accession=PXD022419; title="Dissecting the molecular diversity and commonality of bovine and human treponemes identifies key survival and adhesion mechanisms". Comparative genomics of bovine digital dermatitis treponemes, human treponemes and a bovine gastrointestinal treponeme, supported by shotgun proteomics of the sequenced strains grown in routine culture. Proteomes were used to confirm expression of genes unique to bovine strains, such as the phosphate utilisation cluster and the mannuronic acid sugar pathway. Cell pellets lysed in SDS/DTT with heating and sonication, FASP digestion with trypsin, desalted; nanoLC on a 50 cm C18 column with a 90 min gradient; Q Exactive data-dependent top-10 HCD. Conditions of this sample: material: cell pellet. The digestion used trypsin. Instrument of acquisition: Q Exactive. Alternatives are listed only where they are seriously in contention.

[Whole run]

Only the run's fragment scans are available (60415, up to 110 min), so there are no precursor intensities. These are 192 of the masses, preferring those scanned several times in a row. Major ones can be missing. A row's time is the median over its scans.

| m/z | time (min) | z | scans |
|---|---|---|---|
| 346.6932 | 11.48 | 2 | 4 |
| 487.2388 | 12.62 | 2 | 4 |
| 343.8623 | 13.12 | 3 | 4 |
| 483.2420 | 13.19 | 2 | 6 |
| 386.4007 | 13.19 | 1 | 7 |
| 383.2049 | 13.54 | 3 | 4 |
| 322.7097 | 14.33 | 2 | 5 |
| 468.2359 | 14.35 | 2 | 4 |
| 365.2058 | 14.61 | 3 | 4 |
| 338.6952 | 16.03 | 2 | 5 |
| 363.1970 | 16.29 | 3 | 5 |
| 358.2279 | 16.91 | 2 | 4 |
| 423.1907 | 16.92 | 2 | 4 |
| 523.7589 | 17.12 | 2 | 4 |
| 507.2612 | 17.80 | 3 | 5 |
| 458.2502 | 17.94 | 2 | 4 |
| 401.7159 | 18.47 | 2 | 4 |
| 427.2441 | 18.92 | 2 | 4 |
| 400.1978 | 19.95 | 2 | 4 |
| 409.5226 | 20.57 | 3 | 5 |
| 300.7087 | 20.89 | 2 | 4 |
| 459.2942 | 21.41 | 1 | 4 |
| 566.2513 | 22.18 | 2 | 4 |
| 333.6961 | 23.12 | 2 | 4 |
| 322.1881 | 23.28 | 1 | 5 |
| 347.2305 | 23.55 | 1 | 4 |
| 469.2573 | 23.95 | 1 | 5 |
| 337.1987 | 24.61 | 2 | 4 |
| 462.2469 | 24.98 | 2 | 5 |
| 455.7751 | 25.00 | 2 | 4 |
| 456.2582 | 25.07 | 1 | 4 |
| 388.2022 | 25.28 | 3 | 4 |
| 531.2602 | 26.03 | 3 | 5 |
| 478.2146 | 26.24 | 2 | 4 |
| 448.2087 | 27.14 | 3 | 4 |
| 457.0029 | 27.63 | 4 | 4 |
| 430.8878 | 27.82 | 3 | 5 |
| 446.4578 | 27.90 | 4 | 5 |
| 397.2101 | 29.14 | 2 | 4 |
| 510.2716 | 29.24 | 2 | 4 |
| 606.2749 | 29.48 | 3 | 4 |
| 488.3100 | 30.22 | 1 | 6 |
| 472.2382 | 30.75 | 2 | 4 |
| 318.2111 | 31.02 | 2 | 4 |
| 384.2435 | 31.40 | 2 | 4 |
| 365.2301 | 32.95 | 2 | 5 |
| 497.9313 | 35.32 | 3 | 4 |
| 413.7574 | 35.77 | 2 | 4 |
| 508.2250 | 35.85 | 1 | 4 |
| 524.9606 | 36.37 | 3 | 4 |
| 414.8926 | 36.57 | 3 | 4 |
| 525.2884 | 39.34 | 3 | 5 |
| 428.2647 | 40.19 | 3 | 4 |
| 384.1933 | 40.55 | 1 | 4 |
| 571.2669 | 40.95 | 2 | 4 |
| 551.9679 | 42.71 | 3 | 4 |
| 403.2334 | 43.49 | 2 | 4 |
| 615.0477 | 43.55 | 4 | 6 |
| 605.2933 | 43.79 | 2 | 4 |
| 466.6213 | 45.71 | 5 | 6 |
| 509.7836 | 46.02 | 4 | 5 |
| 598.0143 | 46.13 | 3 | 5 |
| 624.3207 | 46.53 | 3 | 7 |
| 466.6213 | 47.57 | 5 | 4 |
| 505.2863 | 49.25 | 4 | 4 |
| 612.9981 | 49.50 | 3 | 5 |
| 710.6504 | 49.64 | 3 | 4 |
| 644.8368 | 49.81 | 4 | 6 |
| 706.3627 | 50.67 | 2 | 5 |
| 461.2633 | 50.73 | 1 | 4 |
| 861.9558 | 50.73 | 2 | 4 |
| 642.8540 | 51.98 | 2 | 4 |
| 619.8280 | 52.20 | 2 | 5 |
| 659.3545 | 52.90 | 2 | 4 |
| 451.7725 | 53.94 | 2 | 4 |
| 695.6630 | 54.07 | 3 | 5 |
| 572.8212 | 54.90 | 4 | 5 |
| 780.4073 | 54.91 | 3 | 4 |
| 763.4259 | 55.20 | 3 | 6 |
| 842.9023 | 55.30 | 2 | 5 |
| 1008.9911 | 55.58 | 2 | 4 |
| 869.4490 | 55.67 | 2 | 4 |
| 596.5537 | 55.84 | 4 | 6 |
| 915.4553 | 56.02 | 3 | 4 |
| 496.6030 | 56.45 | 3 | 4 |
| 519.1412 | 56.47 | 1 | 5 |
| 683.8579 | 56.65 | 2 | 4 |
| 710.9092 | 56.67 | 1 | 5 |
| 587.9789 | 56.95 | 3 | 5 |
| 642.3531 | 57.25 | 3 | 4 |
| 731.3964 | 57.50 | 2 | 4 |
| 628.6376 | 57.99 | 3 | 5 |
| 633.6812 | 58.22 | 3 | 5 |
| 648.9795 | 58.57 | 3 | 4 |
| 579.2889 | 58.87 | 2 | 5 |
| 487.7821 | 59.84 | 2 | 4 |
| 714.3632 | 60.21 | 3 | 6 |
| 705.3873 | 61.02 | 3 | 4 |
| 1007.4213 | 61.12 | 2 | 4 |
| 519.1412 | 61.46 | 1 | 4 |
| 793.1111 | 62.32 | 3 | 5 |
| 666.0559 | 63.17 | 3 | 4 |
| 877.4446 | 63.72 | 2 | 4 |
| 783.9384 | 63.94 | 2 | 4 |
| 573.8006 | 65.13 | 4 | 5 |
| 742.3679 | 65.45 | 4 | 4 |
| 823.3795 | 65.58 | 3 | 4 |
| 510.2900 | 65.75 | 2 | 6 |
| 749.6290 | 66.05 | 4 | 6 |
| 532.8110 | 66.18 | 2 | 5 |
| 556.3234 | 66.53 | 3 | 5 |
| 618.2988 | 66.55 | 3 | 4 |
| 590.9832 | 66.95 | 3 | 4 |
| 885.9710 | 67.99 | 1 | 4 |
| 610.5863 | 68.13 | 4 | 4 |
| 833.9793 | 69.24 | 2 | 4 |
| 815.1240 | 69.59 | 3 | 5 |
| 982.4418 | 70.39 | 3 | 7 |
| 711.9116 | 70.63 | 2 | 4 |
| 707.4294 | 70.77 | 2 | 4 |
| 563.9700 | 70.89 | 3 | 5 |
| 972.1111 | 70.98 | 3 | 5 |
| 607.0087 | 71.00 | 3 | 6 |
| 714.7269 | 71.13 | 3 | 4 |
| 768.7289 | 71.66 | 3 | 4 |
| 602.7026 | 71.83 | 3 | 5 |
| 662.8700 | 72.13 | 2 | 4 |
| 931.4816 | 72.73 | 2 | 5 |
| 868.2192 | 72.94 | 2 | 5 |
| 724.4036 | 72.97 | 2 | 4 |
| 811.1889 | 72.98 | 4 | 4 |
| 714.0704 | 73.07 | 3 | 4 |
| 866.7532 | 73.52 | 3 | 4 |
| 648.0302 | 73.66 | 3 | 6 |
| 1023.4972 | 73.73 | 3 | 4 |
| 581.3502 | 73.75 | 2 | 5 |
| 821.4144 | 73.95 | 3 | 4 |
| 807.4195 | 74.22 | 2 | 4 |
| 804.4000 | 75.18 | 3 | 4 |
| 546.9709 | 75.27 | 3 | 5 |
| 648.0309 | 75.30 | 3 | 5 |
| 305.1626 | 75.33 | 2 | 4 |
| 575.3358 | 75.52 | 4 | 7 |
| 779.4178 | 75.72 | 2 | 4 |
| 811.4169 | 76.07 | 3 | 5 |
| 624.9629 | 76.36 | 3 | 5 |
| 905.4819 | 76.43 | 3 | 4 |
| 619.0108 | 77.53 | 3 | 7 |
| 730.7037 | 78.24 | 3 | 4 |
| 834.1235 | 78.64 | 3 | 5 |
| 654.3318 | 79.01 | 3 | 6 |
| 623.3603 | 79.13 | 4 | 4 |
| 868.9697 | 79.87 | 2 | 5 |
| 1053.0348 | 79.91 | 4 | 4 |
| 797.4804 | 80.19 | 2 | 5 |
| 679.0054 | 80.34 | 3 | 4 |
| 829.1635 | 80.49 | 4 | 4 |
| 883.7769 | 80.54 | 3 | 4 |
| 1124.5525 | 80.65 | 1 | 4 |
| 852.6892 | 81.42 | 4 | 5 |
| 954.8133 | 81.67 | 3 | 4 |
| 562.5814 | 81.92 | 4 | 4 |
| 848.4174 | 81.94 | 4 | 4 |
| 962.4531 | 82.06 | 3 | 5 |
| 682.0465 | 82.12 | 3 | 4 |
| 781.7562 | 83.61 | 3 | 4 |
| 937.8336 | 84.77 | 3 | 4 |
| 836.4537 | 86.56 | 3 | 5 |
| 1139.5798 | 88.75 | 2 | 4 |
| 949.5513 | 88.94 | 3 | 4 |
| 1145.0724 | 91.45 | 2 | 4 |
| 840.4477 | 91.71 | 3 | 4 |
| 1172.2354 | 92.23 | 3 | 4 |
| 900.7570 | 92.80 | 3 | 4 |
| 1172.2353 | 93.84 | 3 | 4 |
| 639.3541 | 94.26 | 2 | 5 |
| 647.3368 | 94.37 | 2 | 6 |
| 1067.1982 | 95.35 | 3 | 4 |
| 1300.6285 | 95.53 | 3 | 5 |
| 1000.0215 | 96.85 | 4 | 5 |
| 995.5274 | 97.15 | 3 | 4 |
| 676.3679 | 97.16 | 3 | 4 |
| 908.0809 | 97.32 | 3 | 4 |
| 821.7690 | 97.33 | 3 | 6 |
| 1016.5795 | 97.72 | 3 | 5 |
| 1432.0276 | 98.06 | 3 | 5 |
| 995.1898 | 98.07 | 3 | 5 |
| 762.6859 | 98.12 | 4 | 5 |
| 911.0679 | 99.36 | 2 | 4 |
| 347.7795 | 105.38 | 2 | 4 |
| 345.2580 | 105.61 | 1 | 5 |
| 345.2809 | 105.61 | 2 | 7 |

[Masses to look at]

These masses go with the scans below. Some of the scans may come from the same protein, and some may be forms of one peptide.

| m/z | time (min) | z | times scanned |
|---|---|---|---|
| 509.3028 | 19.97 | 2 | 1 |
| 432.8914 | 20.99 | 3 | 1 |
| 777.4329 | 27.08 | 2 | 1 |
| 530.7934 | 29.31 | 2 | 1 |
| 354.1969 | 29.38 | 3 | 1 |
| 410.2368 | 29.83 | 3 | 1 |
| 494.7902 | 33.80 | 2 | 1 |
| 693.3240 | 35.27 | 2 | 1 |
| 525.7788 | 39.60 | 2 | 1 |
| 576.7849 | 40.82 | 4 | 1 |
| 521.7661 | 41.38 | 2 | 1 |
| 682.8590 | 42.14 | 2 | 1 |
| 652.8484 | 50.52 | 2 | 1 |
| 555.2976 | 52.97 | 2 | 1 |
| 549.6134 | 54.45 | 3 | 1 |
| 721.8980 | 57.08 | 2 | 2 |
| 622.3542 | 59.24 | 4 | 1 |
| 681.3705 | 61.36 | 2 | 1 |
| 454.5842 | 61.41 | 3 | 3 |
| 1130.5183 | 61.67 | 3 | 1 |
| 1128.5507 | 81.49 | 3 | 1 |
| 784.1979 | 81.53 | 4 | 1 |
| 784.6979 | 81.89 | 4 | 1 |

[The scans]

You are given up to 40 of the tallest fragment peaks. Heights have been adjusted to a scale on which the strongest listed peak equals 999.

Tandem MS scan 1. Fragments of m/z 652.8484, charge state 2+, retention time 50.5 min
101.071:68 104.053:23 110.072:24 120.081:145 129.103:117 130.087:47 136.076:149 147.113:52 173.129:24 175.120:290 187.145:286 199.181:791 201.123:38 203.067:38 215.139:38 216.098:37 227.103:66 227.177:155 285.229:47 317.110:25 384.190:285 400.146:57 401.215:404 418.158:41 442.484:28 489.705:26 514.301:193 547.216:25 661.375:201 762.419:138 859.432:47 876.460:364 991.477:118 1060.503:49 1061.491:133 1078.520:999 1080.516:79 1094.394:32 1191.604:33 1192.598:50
Matched peaks: 175.120: y1 +R, 401.215: y3 +PE, 514.301: y4 +L, 661.375: y5 +F, 762.419: y6 +T, 876.460: y7 +N, 1078.520: y9 +SD, 1191.604: y10 +I, 227.177: b2 +LI, 384.190: y3-NH3, 859.432: y7-NH3, 1060.503: y9-H2O, 1061.491: y9-NH3, 199.181: a2, 173.129: internal IS-CO, 201.123: internal IS, 203.067: internal SD, 216.098: internal NT, 227.103: internal PE, 317.110: internal SDN, 418.158: internal SDNT, 120.081: F immonium
Rank 1: LISDNTFLPER
Reliability: 99%

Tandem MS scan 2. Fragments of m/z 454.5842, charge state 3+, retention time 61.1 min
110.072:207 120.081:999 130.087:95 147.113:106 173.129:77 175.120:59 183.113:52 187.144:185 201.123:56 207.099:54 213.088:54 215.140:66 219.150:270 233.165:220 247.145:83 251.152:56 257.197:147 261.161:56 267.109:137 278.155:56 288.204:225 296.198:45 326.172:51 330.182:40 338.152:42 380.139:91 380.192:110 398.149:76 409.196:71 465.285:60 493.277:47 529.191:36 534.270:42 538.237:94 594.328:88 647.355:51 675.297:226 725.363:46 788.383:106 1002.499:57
Matched peaks: 147.113: y1 +K, 278.155: y2 +M, 409.196: y3 +M, 538.237: y4 +E, 675.297: y5 +H, 338.152: y5++, 788.383: y6 +I, 261.161: b2 +IF, 130.087: y1-NH3, 233.165: a2, 173.129: internal VT-CO, 183.113: internal VT-H2O, 187.144: internal TL-CO, 201.123: internal VT, 215.140: internal TL, 219.150: internal FV-CO, 247.145: internal FV, 251.152: internal IH, 267.109: internal HE, 380.139: internal HEM-H2O, 380.192: internal IHE, 398.149: internal HEM, 465.285: internal TLIH, 493.277: internal LIHE, 529.191: internal HEMM, 110.072: H immonium, 120.081: F immonium
Rank 1: IFVTLIHEMMK
Reliability: 99%

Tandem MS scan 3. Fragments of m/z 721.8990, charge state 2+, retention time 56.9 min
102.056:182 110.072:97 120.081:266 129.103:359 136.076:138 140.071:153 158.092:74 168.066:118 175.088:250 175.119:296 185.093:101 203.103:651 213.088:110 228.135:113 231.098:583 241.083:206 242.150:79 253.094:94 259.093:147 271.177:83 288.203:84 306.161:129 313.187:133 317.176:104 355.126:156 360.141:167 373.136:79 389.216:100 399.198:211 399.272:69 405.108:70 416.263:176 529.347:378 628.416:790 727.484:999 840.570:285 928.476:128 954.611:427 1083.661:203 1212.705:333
Matched peaks: 175.119: y1 +R, 288.203: y2 +L, 416.263: y3 +Q, 529.347: y4 +L, 628.416: y5 +V, 727.484: y6 +V, 840.570: y7 +L, 954.611: y8 +N, 1083.661: y9 +E, 1212.705: y10 +E, 231.098: b2 +TE, 360.141: b3 +E, 158.092: y1-NH3, 271.177: y2-NH3, 213.088: b2-H2O, 203.103: a2, 228.135: internal NL, 241.083: internal EE-H2O, 242.150: internal LQ, 259.093: internal EE, 355.126: internal EEN-H2O, 373.136: internal EEN, 102.056: E immonium
Rank 1: TEEENLVVLQLR
Reliability: 99%

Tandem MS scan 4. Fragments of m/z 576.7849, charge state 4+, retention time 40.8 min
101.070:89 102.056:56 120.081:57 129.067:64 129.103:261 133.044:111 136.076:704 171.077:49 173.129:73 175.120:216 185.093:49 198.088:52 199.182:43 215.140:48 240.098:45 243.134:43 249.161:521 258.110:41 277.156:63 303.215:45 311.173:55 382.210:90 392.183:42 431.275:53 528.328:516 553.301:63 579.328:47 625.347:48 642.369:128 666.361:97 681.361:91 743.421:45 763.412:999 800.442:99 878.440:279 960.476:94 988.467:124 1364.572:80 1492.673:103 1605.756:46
Matched peaks: 175.120: y1 +R, 303.215: y2 +K, 431.275: y3 +Q, 528.328: y4 +P, 642.369: y5 +N, 743.421: y6 +T, 800.442: y7 +G, 960.476: y8 +C(+57.02), 1364.572: y11 +EC(+57.02)D, 1492.673: y12 +K, 1605.756: y13 +L, 988.467: y16++ +LEQ, 625.347: y5-NH3, 198.088: b2-H2O, 311.173: b3-H2O, 553.301: b5-H2O, 681.361: b6-H2O, 101.070: a1, 102.056: E immonium, 133.044: C(cam) immonium
Rank 1: QSLLEQLKEC(+57.02)DC(+57.02)GTNPQKR
Reliability: 99%

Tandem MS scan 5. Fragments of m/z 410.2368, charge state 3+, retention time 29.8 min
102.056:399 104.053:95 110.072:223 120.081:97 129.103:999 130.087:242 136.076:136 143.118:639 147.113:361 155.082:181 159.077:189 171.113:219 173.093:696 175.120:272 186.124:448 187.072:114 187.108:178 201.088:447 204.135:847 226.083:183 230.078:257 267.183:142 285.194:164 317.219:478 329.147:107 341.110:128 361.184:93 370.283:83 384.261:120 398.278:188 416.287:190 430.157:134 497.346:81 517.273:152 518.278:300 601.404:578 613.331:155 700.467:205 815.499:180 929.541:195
Matched peaks: 147.113: y1 +K, 204.135: y2 +G, 317.219: y3 +I, 416.287: y4 +V, 601.404: y6 +GK, 700.467: y7 +V, 815.499: y8 +D, 929.541: y9 +N, 171.113: b2 +VA, 129.103: y1-H2O, 130.087: y1-NH3, 186.124: y2-H2O, 187.108: y2-NH3, 398.278: y4-H2O, 143.118: a2, 285.194: internal VGK, 329.147: internal NDV, 384.261: internal VGKV, 430.157: internal AEND, 102.056: E immonium
Rank 1: VAENDVGKVIGK
Reliability: 99%

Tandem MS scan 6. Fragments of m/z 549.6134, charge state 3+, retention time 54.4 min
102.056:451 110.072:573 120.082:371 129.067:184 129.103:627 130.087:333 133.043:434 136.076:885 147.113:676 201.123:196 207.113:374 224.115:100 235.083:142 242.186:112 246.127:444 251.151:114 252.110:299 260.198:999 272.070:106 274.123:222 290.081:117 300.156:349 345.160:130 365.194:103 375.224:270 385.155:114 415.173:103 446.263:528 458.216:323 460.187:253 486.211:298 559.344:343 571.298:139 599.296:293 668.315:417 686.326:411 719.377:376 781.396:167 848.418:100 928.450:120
Matched peaks: 147.113: y1 +K, 260.198: y2 +L, 375.224: y3 +D, 446.263: y4 +A, 559.344: y5 +L, 719.377: y6 +C(+57.02), 848.418: y7 +E, 486.211: b4, 599.296: b5 +L, 686.326: b6 +S, 928.450: b8 +LE, 129.103: y1-H2O, 130.087: y1-NH3, 242.186: y2-H2O, 668.315: b6-H2O, 781.396: b7-H2O, 207.113: a2, 458.216: a4, 571.298: a5, 201.123: internal LS, 224.115: internal NH-CO, 246.127: internal C(+57.02)L-CO, 251.151: internal HL, 252.110: internal NH, 272.070: internal EC(+57.02)-H2O, 274.123: internal C(+57.02)L, 290.081: internal EC(+57.02), 300.156: internal LAD, 345.160: internal C(+57.02)LA, 365.194: internal NHL, 415.173: internal YNH, 460.187: internal C(+57.02)LAD, 102.056: E immonium, 110.072: H immonium, 133.043: C(cam) immonium, 136.076: Y immonium
Rank 1: AYNHLSLEC(+57.02)LADLK
Reliability: 99%

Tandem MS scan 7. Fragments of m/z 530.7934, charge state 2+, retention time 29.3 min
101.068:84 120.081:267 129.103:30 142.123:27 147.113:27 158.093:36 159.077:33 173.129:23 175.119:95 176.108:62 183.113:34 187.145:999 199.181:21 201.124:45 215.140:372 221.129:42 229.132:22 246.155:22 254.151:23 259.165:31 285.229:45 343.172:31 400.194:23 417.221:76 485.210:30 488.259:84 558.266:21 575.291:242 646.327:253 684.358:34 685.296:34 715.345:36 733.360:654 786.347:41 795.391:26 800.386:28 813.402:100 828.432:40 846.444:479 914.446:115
Matched peaks: 175.119: y1 +R, 246.155: y2 +A, 417.221: y4 +GN, 488.259: y5 +A, 575.291: y6 +S, 646.327: y7 +A, 733.360: y8 +S, 846.444: y9 +L, 215.140: b2 +TL, 158.093: y1-NH3, 229.132: y2-NH3, 343.172: y3-NH3, 400.194: y4-NH3, 558.266: y6-NH3, 715.345: y8-H2O, 828.432: y9-H2O, 187.145: a2, 159.077: internal SA, 173.129: internal LS-CO, 183.113: internal LS-H2O, 201.124: internal LS
Rank 1: TLLSASAGNAR
Reliability: 99%

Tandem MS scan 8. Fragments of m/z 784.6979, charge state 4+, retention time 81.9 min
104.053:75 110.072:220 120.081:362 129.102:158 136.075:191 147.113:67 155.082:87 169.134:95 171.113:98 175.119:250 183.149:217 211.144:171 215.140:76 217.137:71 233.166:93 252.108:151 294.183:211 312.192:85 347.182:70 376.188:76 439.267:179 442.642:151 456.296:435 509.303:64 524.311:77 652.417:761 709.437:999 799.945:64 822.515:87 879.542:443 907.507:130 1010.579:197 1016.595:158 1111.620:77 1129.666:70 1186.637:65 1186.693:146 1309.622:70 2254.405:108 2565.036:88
Matched peaks: 175.119: y1 +R, 456.296: y4 +PAI, 652.417: y6 +PV, 709.437: y7 +G, 822.515: y8 +L, 879.542: y9 +G, 1010.579: y10 +M, 1111.620: y11 +T, 252.108: b2 +HN, 1016.595: b9, 1129.666: b10 +I, 1186.693: b11 +G, 799.945: b16++, 439.267: y4-NH3, 347.182: b3-H2O, 155.082: internal GP, 171.113: internal IG, 183.149: internal PL-CO, 211.144: internal PL, 215.140: internal LT, 294.183: internal PVP, 312.192: internal PLT, 524.311: internal PLAEI, 104.053: M immonium, 110.072: H immonium
Rank 1: HNLKPLAEIIGIGQGGVDPLTMGLGPVPAIR as its M+2 isotope
Reliability: 90%

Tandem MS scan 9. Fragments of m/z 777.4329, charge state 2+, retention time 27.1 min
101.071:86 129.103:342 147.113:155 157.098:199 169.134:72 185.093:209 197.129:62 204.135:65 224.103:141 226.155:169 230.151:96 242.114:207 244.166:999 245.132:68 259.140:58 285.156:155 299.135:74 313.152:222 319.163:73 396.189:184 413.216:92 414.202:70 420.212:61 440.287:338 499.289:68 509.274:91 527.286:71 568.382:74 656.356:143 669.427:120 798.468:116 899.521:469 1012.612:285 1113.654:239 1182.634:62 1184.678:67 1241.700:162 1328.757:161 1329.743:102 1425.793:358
Matched peaks: 147.113: y1 +K, 244.166: y2 +P, 440.287: y4 +PV, 568.382: y5 +K, 669.427: y6 +T, 798.468: y7 +E, 899.521: y8 +T, 1012.612: y9 +L, 1113.654: y10 +T, 1184.678: y11 +A, 1241.700: y12 +G, 1328.757: y13 +S, 1425.793: y14 +P, 313.152: b4, 129.103: y1-H2O, 226.155: y2-H2O, 656.356: y13-NH3++, 101.071: a2, 285.156: a4, 157.098: internal PS-CO, 169.134: internal PV-CO, 185.093: internal PS, 197.129: internal PV, 224.103: internal PSG-H2O, 230.151: internal TK, 242.114: internal PSG, 414.202: internal PSGAT, 527.286: internal PSGATL
Rank 1: GAPSGATLTETKPVPK
Reliability: 99%

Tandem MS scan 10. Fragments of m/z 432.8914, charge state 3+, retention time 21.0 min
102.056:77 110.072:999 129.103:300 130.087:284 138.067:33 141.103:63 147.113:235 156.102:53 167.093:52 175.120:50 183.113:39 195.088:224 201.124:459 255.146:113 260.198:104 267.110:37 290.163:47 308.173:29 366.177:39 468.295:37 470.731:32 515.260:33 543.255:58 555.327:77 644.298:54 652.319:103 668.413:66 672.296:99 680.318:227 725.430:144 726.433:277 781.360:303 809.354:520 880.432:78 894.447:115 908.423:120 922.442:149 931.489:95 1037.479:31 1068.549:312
Matched peaks: 147.113: y1 +K, 260.198: y2 +L, 931.489: y7, 1068.549: y8 +H, 366.177: b3 +DLH, 908.423: b7, 1037.479: b8 +E, 129.103: y1-H2O, 130.087: y1-NH3, 201.124: a2, 880.432: a7, 267.110: internal HE, 543.255: internal EREQ, 102.056: E immonium, 110.072: H immonium
Rank 1: DLHEREQELK
Reliability: 99%
Probably mixed in: HGISPVPR, 2+, precursor 431.75. Ions: 175.120: y1, 195.088: b2, 308.173: b3, 468.295: y4, 555.327: y5, 668.413: y6, 725.430: y7

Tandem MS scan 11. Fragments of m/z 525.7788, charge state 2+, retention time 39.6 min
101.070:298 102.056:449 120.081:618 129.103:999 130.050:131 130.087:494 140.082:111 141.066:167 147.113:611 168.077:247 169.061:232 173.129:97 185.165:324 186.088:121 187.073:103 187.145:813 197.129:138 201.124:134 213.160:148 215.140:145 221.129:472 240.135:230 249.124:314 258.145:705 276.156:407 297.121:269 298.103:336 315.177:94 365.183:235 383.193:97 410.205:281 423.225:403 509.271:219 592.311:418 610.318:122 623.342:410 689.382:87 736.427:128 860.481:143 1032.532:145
Matched peaks: 147.113: y1 +K, 276.156: y2 +E, 423.225: y3 +F, 623.342: y5 +VT, 736.427: y6 +L, 186.088: b2 +QG, 129.103: y1-H2O, 130.087: y1-NH3, 258.145: y2-H2O, 168.077: b2-H2O, 169.061: b2-NH3, 297.121: b3-H2O, 298.103: b3-NH3, 410.205: b4-H2O, 509.271: b5-H2O, 610.318: b6-H2O, 101.070: a1, 173.129: internal VT-CO, 185.165: internal LV-CO, 187.073: internal GE, 201.124: internal VT, 213.160: internal LV, 221.129: internal TF-CO, 249.124: internal TF, 102.056: E immonium, 120.081: F immonium
Rank 1: QGELVTFEK
Reliability: 99%

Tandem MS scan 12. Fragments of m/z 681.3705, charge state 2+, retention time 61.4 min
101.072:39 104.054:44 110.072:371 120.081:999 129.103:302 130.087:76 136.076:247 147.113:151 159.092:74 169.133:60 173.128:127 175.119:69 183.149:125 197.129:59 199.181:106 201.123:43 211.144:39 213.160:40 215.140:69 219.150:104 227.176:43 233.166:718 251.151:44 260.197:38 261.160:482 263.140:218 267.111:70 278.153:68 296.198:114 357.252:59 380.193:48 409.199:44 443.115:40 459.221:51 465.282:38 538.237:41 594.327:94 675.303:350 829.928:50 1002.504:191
Same neutral mass as scan 2, at another charge and at about the same time. Shared peaks include scan 2's b2, y1, y2, y3, y4 and y5.
Matched peaks: 147.113: y1 +K, 278.153: y2 +M, 409.199: y3 +M, 538.237: y4 +E, 675.303: y5 +H, 1002.504: y8 +TLI, 261.160: b2 +IF, 129.103: y1-H2O, 130.087: y1-NH3, 233.166: a2, 173.128: internal VT-CO, 197.129: internal TL-H2O, 199.181: internal LI-CO, 201.123: internal VT, 215.140: internal TL, 227.176: internal LI, 251.151: internal IH, 267.111: internal HE, 380.193: internal IHE, 465.282: internal TLIH, 104.054: M immonium, 110.072: H immonium, 120.081: F immonium
Rank 1: IFVTLIHEMMK
Reliability: 99%

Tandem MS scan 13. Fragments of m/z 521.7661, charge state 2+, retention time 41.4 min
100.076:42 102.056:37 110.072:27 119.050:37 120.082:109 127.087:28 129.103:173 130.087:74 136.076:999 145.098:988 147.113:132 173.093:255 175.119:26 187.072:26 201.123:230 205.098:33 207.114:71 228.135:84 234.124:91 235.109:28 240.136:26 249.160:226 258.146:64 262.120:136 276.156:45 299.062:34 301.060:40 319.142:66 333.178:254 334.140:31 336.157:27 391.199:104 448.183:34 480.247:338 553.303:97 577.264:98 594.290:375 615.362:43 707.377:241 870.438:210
Matched peaks: 147.113: y1 +K, 276.156: y2 +E, 333.178: y3 +G, 480.247: y4 +F, 594.290: y5 +N, 707.377: y6 +I, 870.438: y7 +Y, 173.093: b2 +TA, 336.157: b3 +Y, 129.103: y1-H2O, 130.087: y1-NH3, 258.146: y2-H2O, 577.264: y5-NH3, 145.098: a2, 187.072: internal GE, 205.098: internal FG, 207.114: internal AY-CO, 228.135: internal IN, 234.124: internal NF-CO, 235.109: internal AY, 262.120: internal NF, 319.142: internal NFG, 334.140: internal FGE, 391.199: internal YIN, 448.183: internal NFGE, 102.056: E immonium, 120.082: F immonium, 136.076: Y immonium
Rank 1: TAYINFGEK
Reliability: 99%

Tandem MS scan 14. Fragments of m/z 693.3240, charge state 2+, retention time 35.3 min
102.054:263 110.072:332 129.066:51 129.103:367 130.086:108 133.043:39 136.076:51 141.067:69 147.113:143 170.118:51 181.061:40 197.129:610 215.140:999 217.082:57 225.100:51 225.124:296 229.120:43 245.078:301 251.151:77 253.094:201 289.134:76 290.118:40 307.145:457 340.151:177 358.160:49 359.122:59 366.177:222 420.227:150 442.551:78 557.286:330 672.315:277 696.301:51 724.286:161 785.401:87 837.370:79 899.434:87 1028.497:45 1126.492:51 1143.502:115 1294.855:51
Matched peaks: 147.113: y1 +K, 307.145: y2 +C(+57.02), 420.227: y3 +L, 557.286: y4 +H, 672.315: y5 +D, 785.401: y6 +I, 899.434: y7 +N, 1028.497: y8 +E, 1143.502: y9 +D, 358.160: b3 +ELD, 129.103: y1-H2O, 130.086: y1-NH3, 289.134: y2-H2O, 290.118: y2-NH3, 1126.492: y9-NH3, 225.124: b2-H2O, 340.151: b3-H2O, 102.054: a1, 215.140: a2, 217.082: internal DE-CO, 225.100: internal DH-CO, 229.120: internal LD, 245.078: internal DE, 251.151: internal HL, 253.094: internal DH, 359.122: internal DEN, 366.177: internal IDH, 110.072: H immonium, 133.043: C(cam) immonium
Rank 1: ELDENIDHLC(+57.02)K
Reliability: 99%

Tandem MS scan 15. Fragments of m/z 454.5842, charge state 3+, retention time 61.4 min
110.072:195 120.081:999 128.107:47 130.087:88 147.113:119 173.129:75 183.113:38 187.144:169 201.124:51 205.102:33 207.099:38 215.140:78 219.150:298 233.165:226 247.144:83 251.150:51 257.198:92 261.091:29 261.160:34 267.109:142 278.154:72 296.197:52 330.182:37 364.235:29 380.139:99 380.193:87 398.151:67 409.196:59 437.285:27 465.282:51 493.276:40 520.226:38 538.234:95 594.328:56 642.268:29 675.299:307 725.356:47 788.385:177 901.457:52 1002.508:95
Same precursor as scan 2 and at about the same time. The peaks in common include scan 2's b2, y1, y2, y3, y4, y5 and y6.
Matched peaks: 147.113: y1 +K, 278.154: y2 +M, 409.196: y3 +M, 205.102: y3++, 538.234: y4 +E, 675.299: y5 +H, 788.385: y6 +I, 901.457: y7 +L, 1002.508: y8 +T, 261.160: b2 +IF, 130.087: y1-NH3, 520.226: y4-H2O, 233.165: a2, 173.129: internal VT-CO, 183.113: internal VT-H2O, 187.144: internal TL-CO, 201.124: internal VT, 215.140: internal TL, 219.150: internal FV-CO, 247.144: internal FV, 251.150: internal IH, 261.091: internal EM, 267.109: internal HE, 364.235: internal LIH, 380.139: internal HEM-H2O, 380.193: internal IHE, 398.151: internal HEM, 465.282: internal TLIH, 493.276: internal LIHE, 110.072: H immonium, 120.081: F immonium
Rank 1: IFVTLIHEMMK
Reliability: 99%

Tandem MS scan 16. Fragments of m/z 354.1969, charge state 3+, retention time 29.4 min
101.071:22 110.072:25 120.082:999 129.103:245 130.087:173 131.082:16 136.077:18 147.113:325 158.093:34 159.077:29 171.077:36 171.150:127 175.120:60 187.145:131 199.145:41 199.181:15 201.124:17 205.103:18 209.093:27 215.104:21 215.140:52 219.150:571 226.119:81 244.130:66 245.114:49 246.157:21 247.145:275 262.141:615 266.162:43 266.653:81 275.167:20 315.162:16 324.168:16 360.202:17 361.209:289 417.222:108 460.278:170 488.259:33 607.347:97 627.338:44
Same neutral mass as scan 7, at another charge and at about the same time. The peaks in common include scan 7's b2, y1, y2, y4 and y5.
Matched peaks: 175.120: y1 +R, 246.157: y2 +A, 360.202: y3 +N, 417.222: y4 +G, 488.259: y5 +A, 215.140: b2 +TL, 158.093: y1-NH3, 187.145: a2
Rank 1: TLLSASAGNAR
Reliability: 90%
Could also be: IRMEAVVDK (5%)

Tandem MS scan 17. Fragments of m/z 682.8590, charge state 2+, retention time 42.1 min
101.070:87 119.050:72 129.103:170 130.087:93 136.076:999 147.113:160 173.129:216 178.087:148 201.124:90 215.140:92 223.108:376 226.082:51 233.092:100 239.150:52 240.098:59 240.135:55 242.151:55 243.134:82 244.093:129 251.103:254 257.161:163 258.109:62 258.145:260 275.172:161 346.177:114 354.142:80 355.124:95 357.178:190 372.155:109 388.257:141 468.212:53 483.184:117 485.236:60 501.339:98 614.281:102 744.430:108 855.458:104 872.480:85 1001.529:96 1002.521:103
Matched peaks: 147.113: y1 +K, 275.172: y2 +Q, 388.257: y3 +I, 501.339: y4 +L, 744.430: y6 +NE, 872.480: y7 +Q, 1001.529: y8 +E, 251.103: b2 +YS, 129.103: y1-H2O, 130.087: y1-NH3, 257.161: y2-H2O, 258.145: y2-NH3, 855.458: y7-NH3, 233.092: b2-H2O, 346.177: b3-H2O, 223.108: a2, 173.129: internal SI-CO, 201.124: internal SI, 215.140: internal IE-CO, 226.082: internal NE-H2O, 240.098: internal EQ-H2O, 242.151: internal IQ, 243.134: internal IE, 244.093: internal NE, 258.109: internal EQ, 354.142: internal EQN-H2O, 357.178: internal NEL, 372.155: internal EQN, 485.236: internal IEQN, 101.070: Q immonium, 136.076: Y immonium
Rank 1: YSIEQNELIQK
Reliability: 99%

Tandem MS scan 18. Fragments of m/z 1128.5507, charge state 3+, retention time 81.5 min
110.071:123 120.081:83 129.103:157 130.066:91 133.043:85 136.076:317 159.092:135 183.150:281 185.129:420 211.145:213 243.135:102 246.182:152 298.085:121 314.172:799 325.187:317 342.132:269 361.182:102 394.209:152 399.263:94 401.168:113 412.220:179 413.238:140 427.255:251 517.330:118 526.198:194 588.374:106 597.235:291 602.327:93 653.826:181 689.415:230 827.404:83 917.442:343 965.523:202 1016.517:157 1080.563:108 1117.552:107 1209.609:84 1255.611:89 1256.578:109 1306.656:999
Matched peaks: no assignments
Rank 1: no peptide assigned
Some peaks fit a peptide that may have been co-isolated: IAELVDEGTWC(+57.02)PLNSLYNPEDFETATGIVK, 3+, precursor 1127.88. Ions: 185.129: b2, 246.182: y2, 314.172: b3, 427.255: b4, 517.330: y5, 588.374: y6, 689.415: y7, 1080.563: y10, 1306.656: y12

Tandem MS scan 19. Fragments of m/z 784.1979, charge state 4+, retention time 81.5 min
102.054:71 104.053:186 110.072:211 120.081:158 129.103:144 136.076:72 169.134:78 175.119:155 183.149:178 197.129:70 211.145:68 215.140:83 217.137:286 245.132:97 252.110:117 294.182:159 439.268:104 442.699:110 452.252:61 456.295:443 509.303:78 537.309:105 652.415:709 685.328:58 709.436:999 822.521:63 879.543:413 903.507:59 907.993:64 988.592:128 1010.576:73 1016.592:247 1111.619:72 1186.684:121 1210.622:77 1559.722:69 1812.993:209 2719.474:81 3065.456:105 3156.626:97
Matched peaks: 175.119: y1 +R, 456.295: y4 +PAI, 652.415: y6 +PV, 709.436: y7 +G, 822.521: y8 +L, 879.543: y9 +G, 1010.576: y10 +M, 1111.619: y11 +T, 252.110: b2 +HN, 903.507: b8, 452.252: b8++, 1016.592: b9 +I, 1186.684: b11 +IG, 1812.993: b18, 439.268: y4-NH3, 988.592: a9, 169.134: internal PV-CO, 183.149: internal PL-CO, 197.129: internal PV, 211.145: internal PL, 215.140: internal LT, 294.182: internal PVP, 102.054: E immonium, 104.053: M immonium, 110.072: H immonium
Rank 1: HNLKPLAEIIGIGQGGVDPLTMGLGPVPAIR
Reliability: 90%

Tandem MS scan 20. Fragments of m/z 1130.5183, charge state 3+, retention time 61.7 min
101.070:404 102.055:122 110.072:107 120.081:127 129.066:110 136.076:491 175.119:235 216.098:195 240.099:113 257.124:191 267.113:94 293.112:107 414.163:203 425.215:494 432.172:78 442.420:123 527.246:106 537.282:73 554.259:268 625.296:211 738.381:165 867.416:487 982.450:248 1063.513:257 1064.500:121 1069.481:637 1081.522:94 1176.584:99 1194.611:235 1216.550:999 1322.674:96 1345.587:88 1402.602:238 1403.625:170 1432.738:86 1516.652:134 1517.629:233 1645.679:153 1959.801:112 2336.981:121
Matched peaks: 175.119: y1 +R, 425.215: y3 +SY, 554.259: y4 +E, 625.296: y5 +A, 738.381: y6 +L, 867.416: y7 +E, 982.450: y8 +D, 1069.481: y9 +S, 1216.550: y10 +F, 1345.587: y11 +E, 1402.602: y12 +G, 1516.652: y13 +N, 1645.679: y14 +E, 432.172: b4, 1081.522: b10, 1194.611: b11 +I, 1322.674: b12 +Q, 414.163: b4-H2O, 527.246: b5-H2O, 1063.513: b10-H2O, 1064.500: b10-NH3, 1176.584: b11-H2O, 1432.738: b13-H2O, 102.055: a1, 216.098: internal SQ, 257.124: internal QQ, 293.112: internal YE, 101.070: Q immonium, 110.072: H immonium, 120.081: F immonium, 136.076: Y immonium
Rank 1: ESSQILAHSQIQQMYENGEFSDELAESYR
Reliability: 99%

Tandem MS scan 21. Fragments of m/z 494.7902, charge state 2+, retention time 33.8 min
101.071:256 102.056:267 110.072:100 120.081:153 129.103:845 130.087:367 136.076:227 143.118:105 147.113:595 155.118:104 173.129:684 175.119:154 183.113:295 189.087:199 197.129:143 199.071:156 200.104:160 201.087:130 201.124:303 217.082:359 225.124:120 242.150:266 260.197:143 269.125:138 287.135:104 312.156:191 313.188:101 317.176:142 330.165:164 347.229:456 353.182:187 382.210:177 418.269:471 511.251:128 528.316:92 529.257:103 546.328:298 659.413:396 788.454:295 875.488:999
Matched peaks: 147.113: y1 +K, 260.197: y2 +I, 347.229: y3 +S, 418.269: y4 +A, 546.328: y5 +Q, 659.413: y6 +L, 788.454: y7 +E, 875.488: y8 +S, 201.124: b2 +IS, 330.165: b3 +E, 129.103: y1-H2O, 130.087: y1-NH3, 528.316: y5-H2O, 183.113: b2-H2O, 312.156: b3-H2O, 173.129: a2, 189.087: internal SE-CO, 199.071: internal SE-H2O, 200.104: internal QA, 217.082: internal SE, 242.150: internal LQ, 269.125: internal QAS-H2O, 287.135: internal QAS, 313.188: internal LQA, 101.071: Q immonium, 102.056: E immonium
Rank 1: ISELQASIK
Reliability: 99%

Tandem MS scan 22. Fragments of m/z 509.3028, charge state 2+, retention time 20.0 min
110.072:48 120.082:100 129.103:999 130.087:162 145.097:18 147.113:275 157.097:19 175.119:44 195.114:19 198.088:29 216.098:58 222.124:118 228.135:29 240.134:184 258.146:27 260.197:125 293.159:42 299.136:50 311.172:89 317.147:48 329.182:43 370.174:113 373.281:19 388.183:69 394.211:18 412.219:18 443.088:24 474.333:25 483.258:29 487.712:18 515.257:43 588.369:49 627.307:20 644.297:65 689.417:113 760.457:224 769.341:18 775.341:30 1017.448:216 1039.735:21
Matched peaks: 147.113: y1 +K, 260.197: y2 +L, 373.281: y3 +I, 474.333: y4 +T, 588.369: y5 +N, 689.417: y6 +T, 760.457: y7 +A, 258.146: b2 +EK, 329.182: b3 +A, 129.103: y1-H2O, 130.087: y1-NH3, 240.134: b2-H2O, 311.172: b3-H2O, 412.219: b4-H2O, 627.307: b6-H2O, 299.136: internal TNT-H2O, 317.147: internal TNT, 388.183: internal ATNT
Rank 1: EKATNTILK
Reliability: 99%

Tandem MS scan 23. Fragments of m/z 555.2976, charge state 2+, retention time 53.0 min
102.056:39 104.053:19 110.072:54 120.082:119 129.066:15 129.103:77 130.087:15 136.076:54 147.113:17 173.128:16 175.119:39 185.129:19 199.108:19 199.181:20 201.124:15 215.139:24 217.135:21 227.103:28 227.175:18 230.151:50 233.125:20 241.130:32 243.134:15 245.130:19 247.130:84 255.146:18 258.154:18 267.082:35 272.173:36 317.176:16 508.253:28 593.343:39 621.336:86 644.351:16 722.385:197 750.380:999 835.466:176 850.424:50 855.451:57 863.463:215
Matched peaks: 247.130: y2 +LD, 258.154: b2 +TR, 508.253: b4 +YS, 621.336: b5 +L, 750.380: b6 +E, 863.463: b7 +I, 241.130: b2-NH3, 593.343: a5, 722.385: a6, 835.466: a7, 173.128: internal SL-CO, 199.181: internal IL-CO, 201.124: internal SL, 215.139: internal LE-CO, 227.175: internal IL, 243.134: internal LE, 102.056: E immonium, 136.076: Y immonium
Rank 1: TRYSLEILD
Reliability: 99%

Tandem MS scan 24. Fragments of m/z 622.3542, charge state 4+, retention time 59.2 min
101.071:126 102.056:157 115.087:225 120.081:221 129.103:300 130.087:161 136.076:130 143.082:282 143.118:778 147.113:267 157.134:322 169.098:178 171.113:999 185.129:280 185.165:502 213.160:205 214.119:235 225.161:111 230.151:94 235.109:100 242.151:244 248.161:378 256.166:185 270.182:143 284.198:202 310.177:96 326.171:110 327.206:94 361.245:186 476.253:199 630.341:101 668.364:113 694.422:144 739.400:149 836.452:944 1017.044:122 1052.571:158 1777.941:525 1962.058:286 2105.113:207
Matched peaks: 147.113: y1 +K, 248.161: y2 +T, 361.245: y3 +I, 694.422: y6 +SFV, 1777.941: y15, 1962.058: y17 +AI, 1017.044: y18++ +A, 1052.571: y19++ +A, 171.113: b2 +VA, 270.182: b3 +V, 129.103: y1-H2O, 130.087: y1-NH3, 230.151: y2-H2O, 143.118: a2, 115.087: internal AA-CO, 143.082: internal AA, 157.134: internal IA-CO, 185.129: internal IA, 185.165: internal VI-CO, 213.160: internal VI, 214.119: internal AAA, 235.109: internal SF, 256.166: internal IAA, 284.198: internal AVI, 326.171: internal PLD, 327.206: internal IAAA, 102.056: E immonium, 120.081: F immonium
Rank 1: VAVIAAAISEERKEPLDSFVITK
Reliability: 90%
Probably mixed in: IQYAIQAELPATSGLYK, 3+, precursor 622.67. Ions: 242.151: b2, 310.177: y2, 476.253: b4, 668.364: y6, 739.400: y7, 836.452: y8

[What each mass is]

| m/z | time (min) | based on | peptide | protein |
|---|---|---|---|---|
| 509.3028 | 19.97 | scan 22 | EKATNTILK | Uncharacterized protein (A0A0B7GVF9) |
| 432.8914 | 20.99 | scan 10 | DLHEREQELK | Uncharacterized protein (A0A0B7GVF9) |
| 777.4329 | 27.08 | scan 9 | GAPSGATLTETKPVPK | Oxaloacetate decarboxylase gamma chain (A0A0B7GS40) |
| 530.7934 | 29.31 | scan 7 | TLLSASAGNAR | khpA |
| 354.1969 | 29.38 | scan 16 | TLLSASAGNAR | khpA |
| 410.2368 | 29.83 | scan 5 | VAENDVGKVIGK | khpA |
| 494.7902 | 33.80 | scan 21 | ISELQASIK | Uncharacterized protein (A0A0B7GVF9) |
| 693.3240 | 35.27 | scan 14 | ELDENIDHLC(+57.02)K | Uncharacterized protein (A0A0B7GVF9) |
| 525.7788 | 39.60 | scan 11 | QGELVTFEK | Uncharacterized protein (A0A0B7GVF9) |
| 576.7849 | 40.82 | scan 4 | QSLLEQLKEC(+57.02)DC(+57.02)GTNPQKR | Uncharacterized protein (A0A0B7GVF9) |
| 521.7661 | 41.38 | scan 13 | TAYINFGEK | Uncharacterized protein (A0A0B7GVF9) |
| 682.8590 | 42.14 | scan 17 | YSIEQNELIQK | Uncharacterized protein (A0A0B7GVF9) |
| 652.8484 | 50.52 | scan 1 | LISDNTFLPER | Uncharacterized protein (A0A0B7GVF9) |
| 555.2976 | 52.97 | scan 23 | TRYSLEILD | khpA |
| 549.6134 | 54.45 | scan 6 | AYNHLSLEC(+57.02)LADLK | Uncharacterized protein (A0A0B7GVF9) |
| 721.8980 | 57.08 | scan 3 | TEEENLVVLQLR | khpA |
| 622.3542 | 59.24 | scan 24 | VAVIAAAISEERKEPLDSFVITK | Oxaloacetate decarboxylase gamma chain (A0A0B7GS40) |
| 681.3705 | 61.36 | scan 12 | IFVTLIHEMMK | atoB |
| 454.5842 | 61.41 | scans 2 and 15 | IFVTLIHEMMK | atoB |
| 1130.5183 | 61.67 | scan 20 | ESSQILAHSQIQQMYENGEFSDELAESYR | Uncharacterized protein (A0A0B7GVF9) |
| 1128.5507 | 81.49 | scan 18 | unknown | - |
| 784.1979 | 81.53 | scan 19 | HNLKPLAEIIGIGQGGVDPLTMGLGPVPAIR | atoB |
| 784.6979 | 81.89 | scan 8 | HNLKPLAEIIGIGQGGVDPLTMGLGPVPAIR as its M+2 isotope | atoB |

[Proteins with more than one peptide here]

- Scans 1, 4, 6, 10, 11, 13, 14, 17, 20, 21 and 22: 11 peptides of Uncharacterized protein (FUT82_10905, A0A0B7GVF9, Treponema phagedenis). These scans cover residues 14-43, 62-70, 78-86, 113-126, 136-144, 186-214, 238-256, 266-276 and 323-333 of its 394 residues.
- Scans 2, 8, 12, 15 and 19: 2 peptides of Acetyl-CoA C-acetyltransferase (atoB, A0A0B7GYD1, Treponema phagedenis). These scans cover residues 270-300 and 368-378 of its 404 residues.
- Scans 3, 5, 7, 16 and 23: 4 peptides of RNA-binding protein KhpA (khpA, A0A0B7GW64, Treponema phagedenis). These scans cover residues 25-48 and 58-77 of its 77 residues.
- Scans 9 and 24: 2 peptides of Oxaloacetate decarboxylase gamma chain (FUT82_03430, A0A0B7GS40, Treponema phagedenis). These scans cover residues 51-66 and 72-94 of its 98 residues.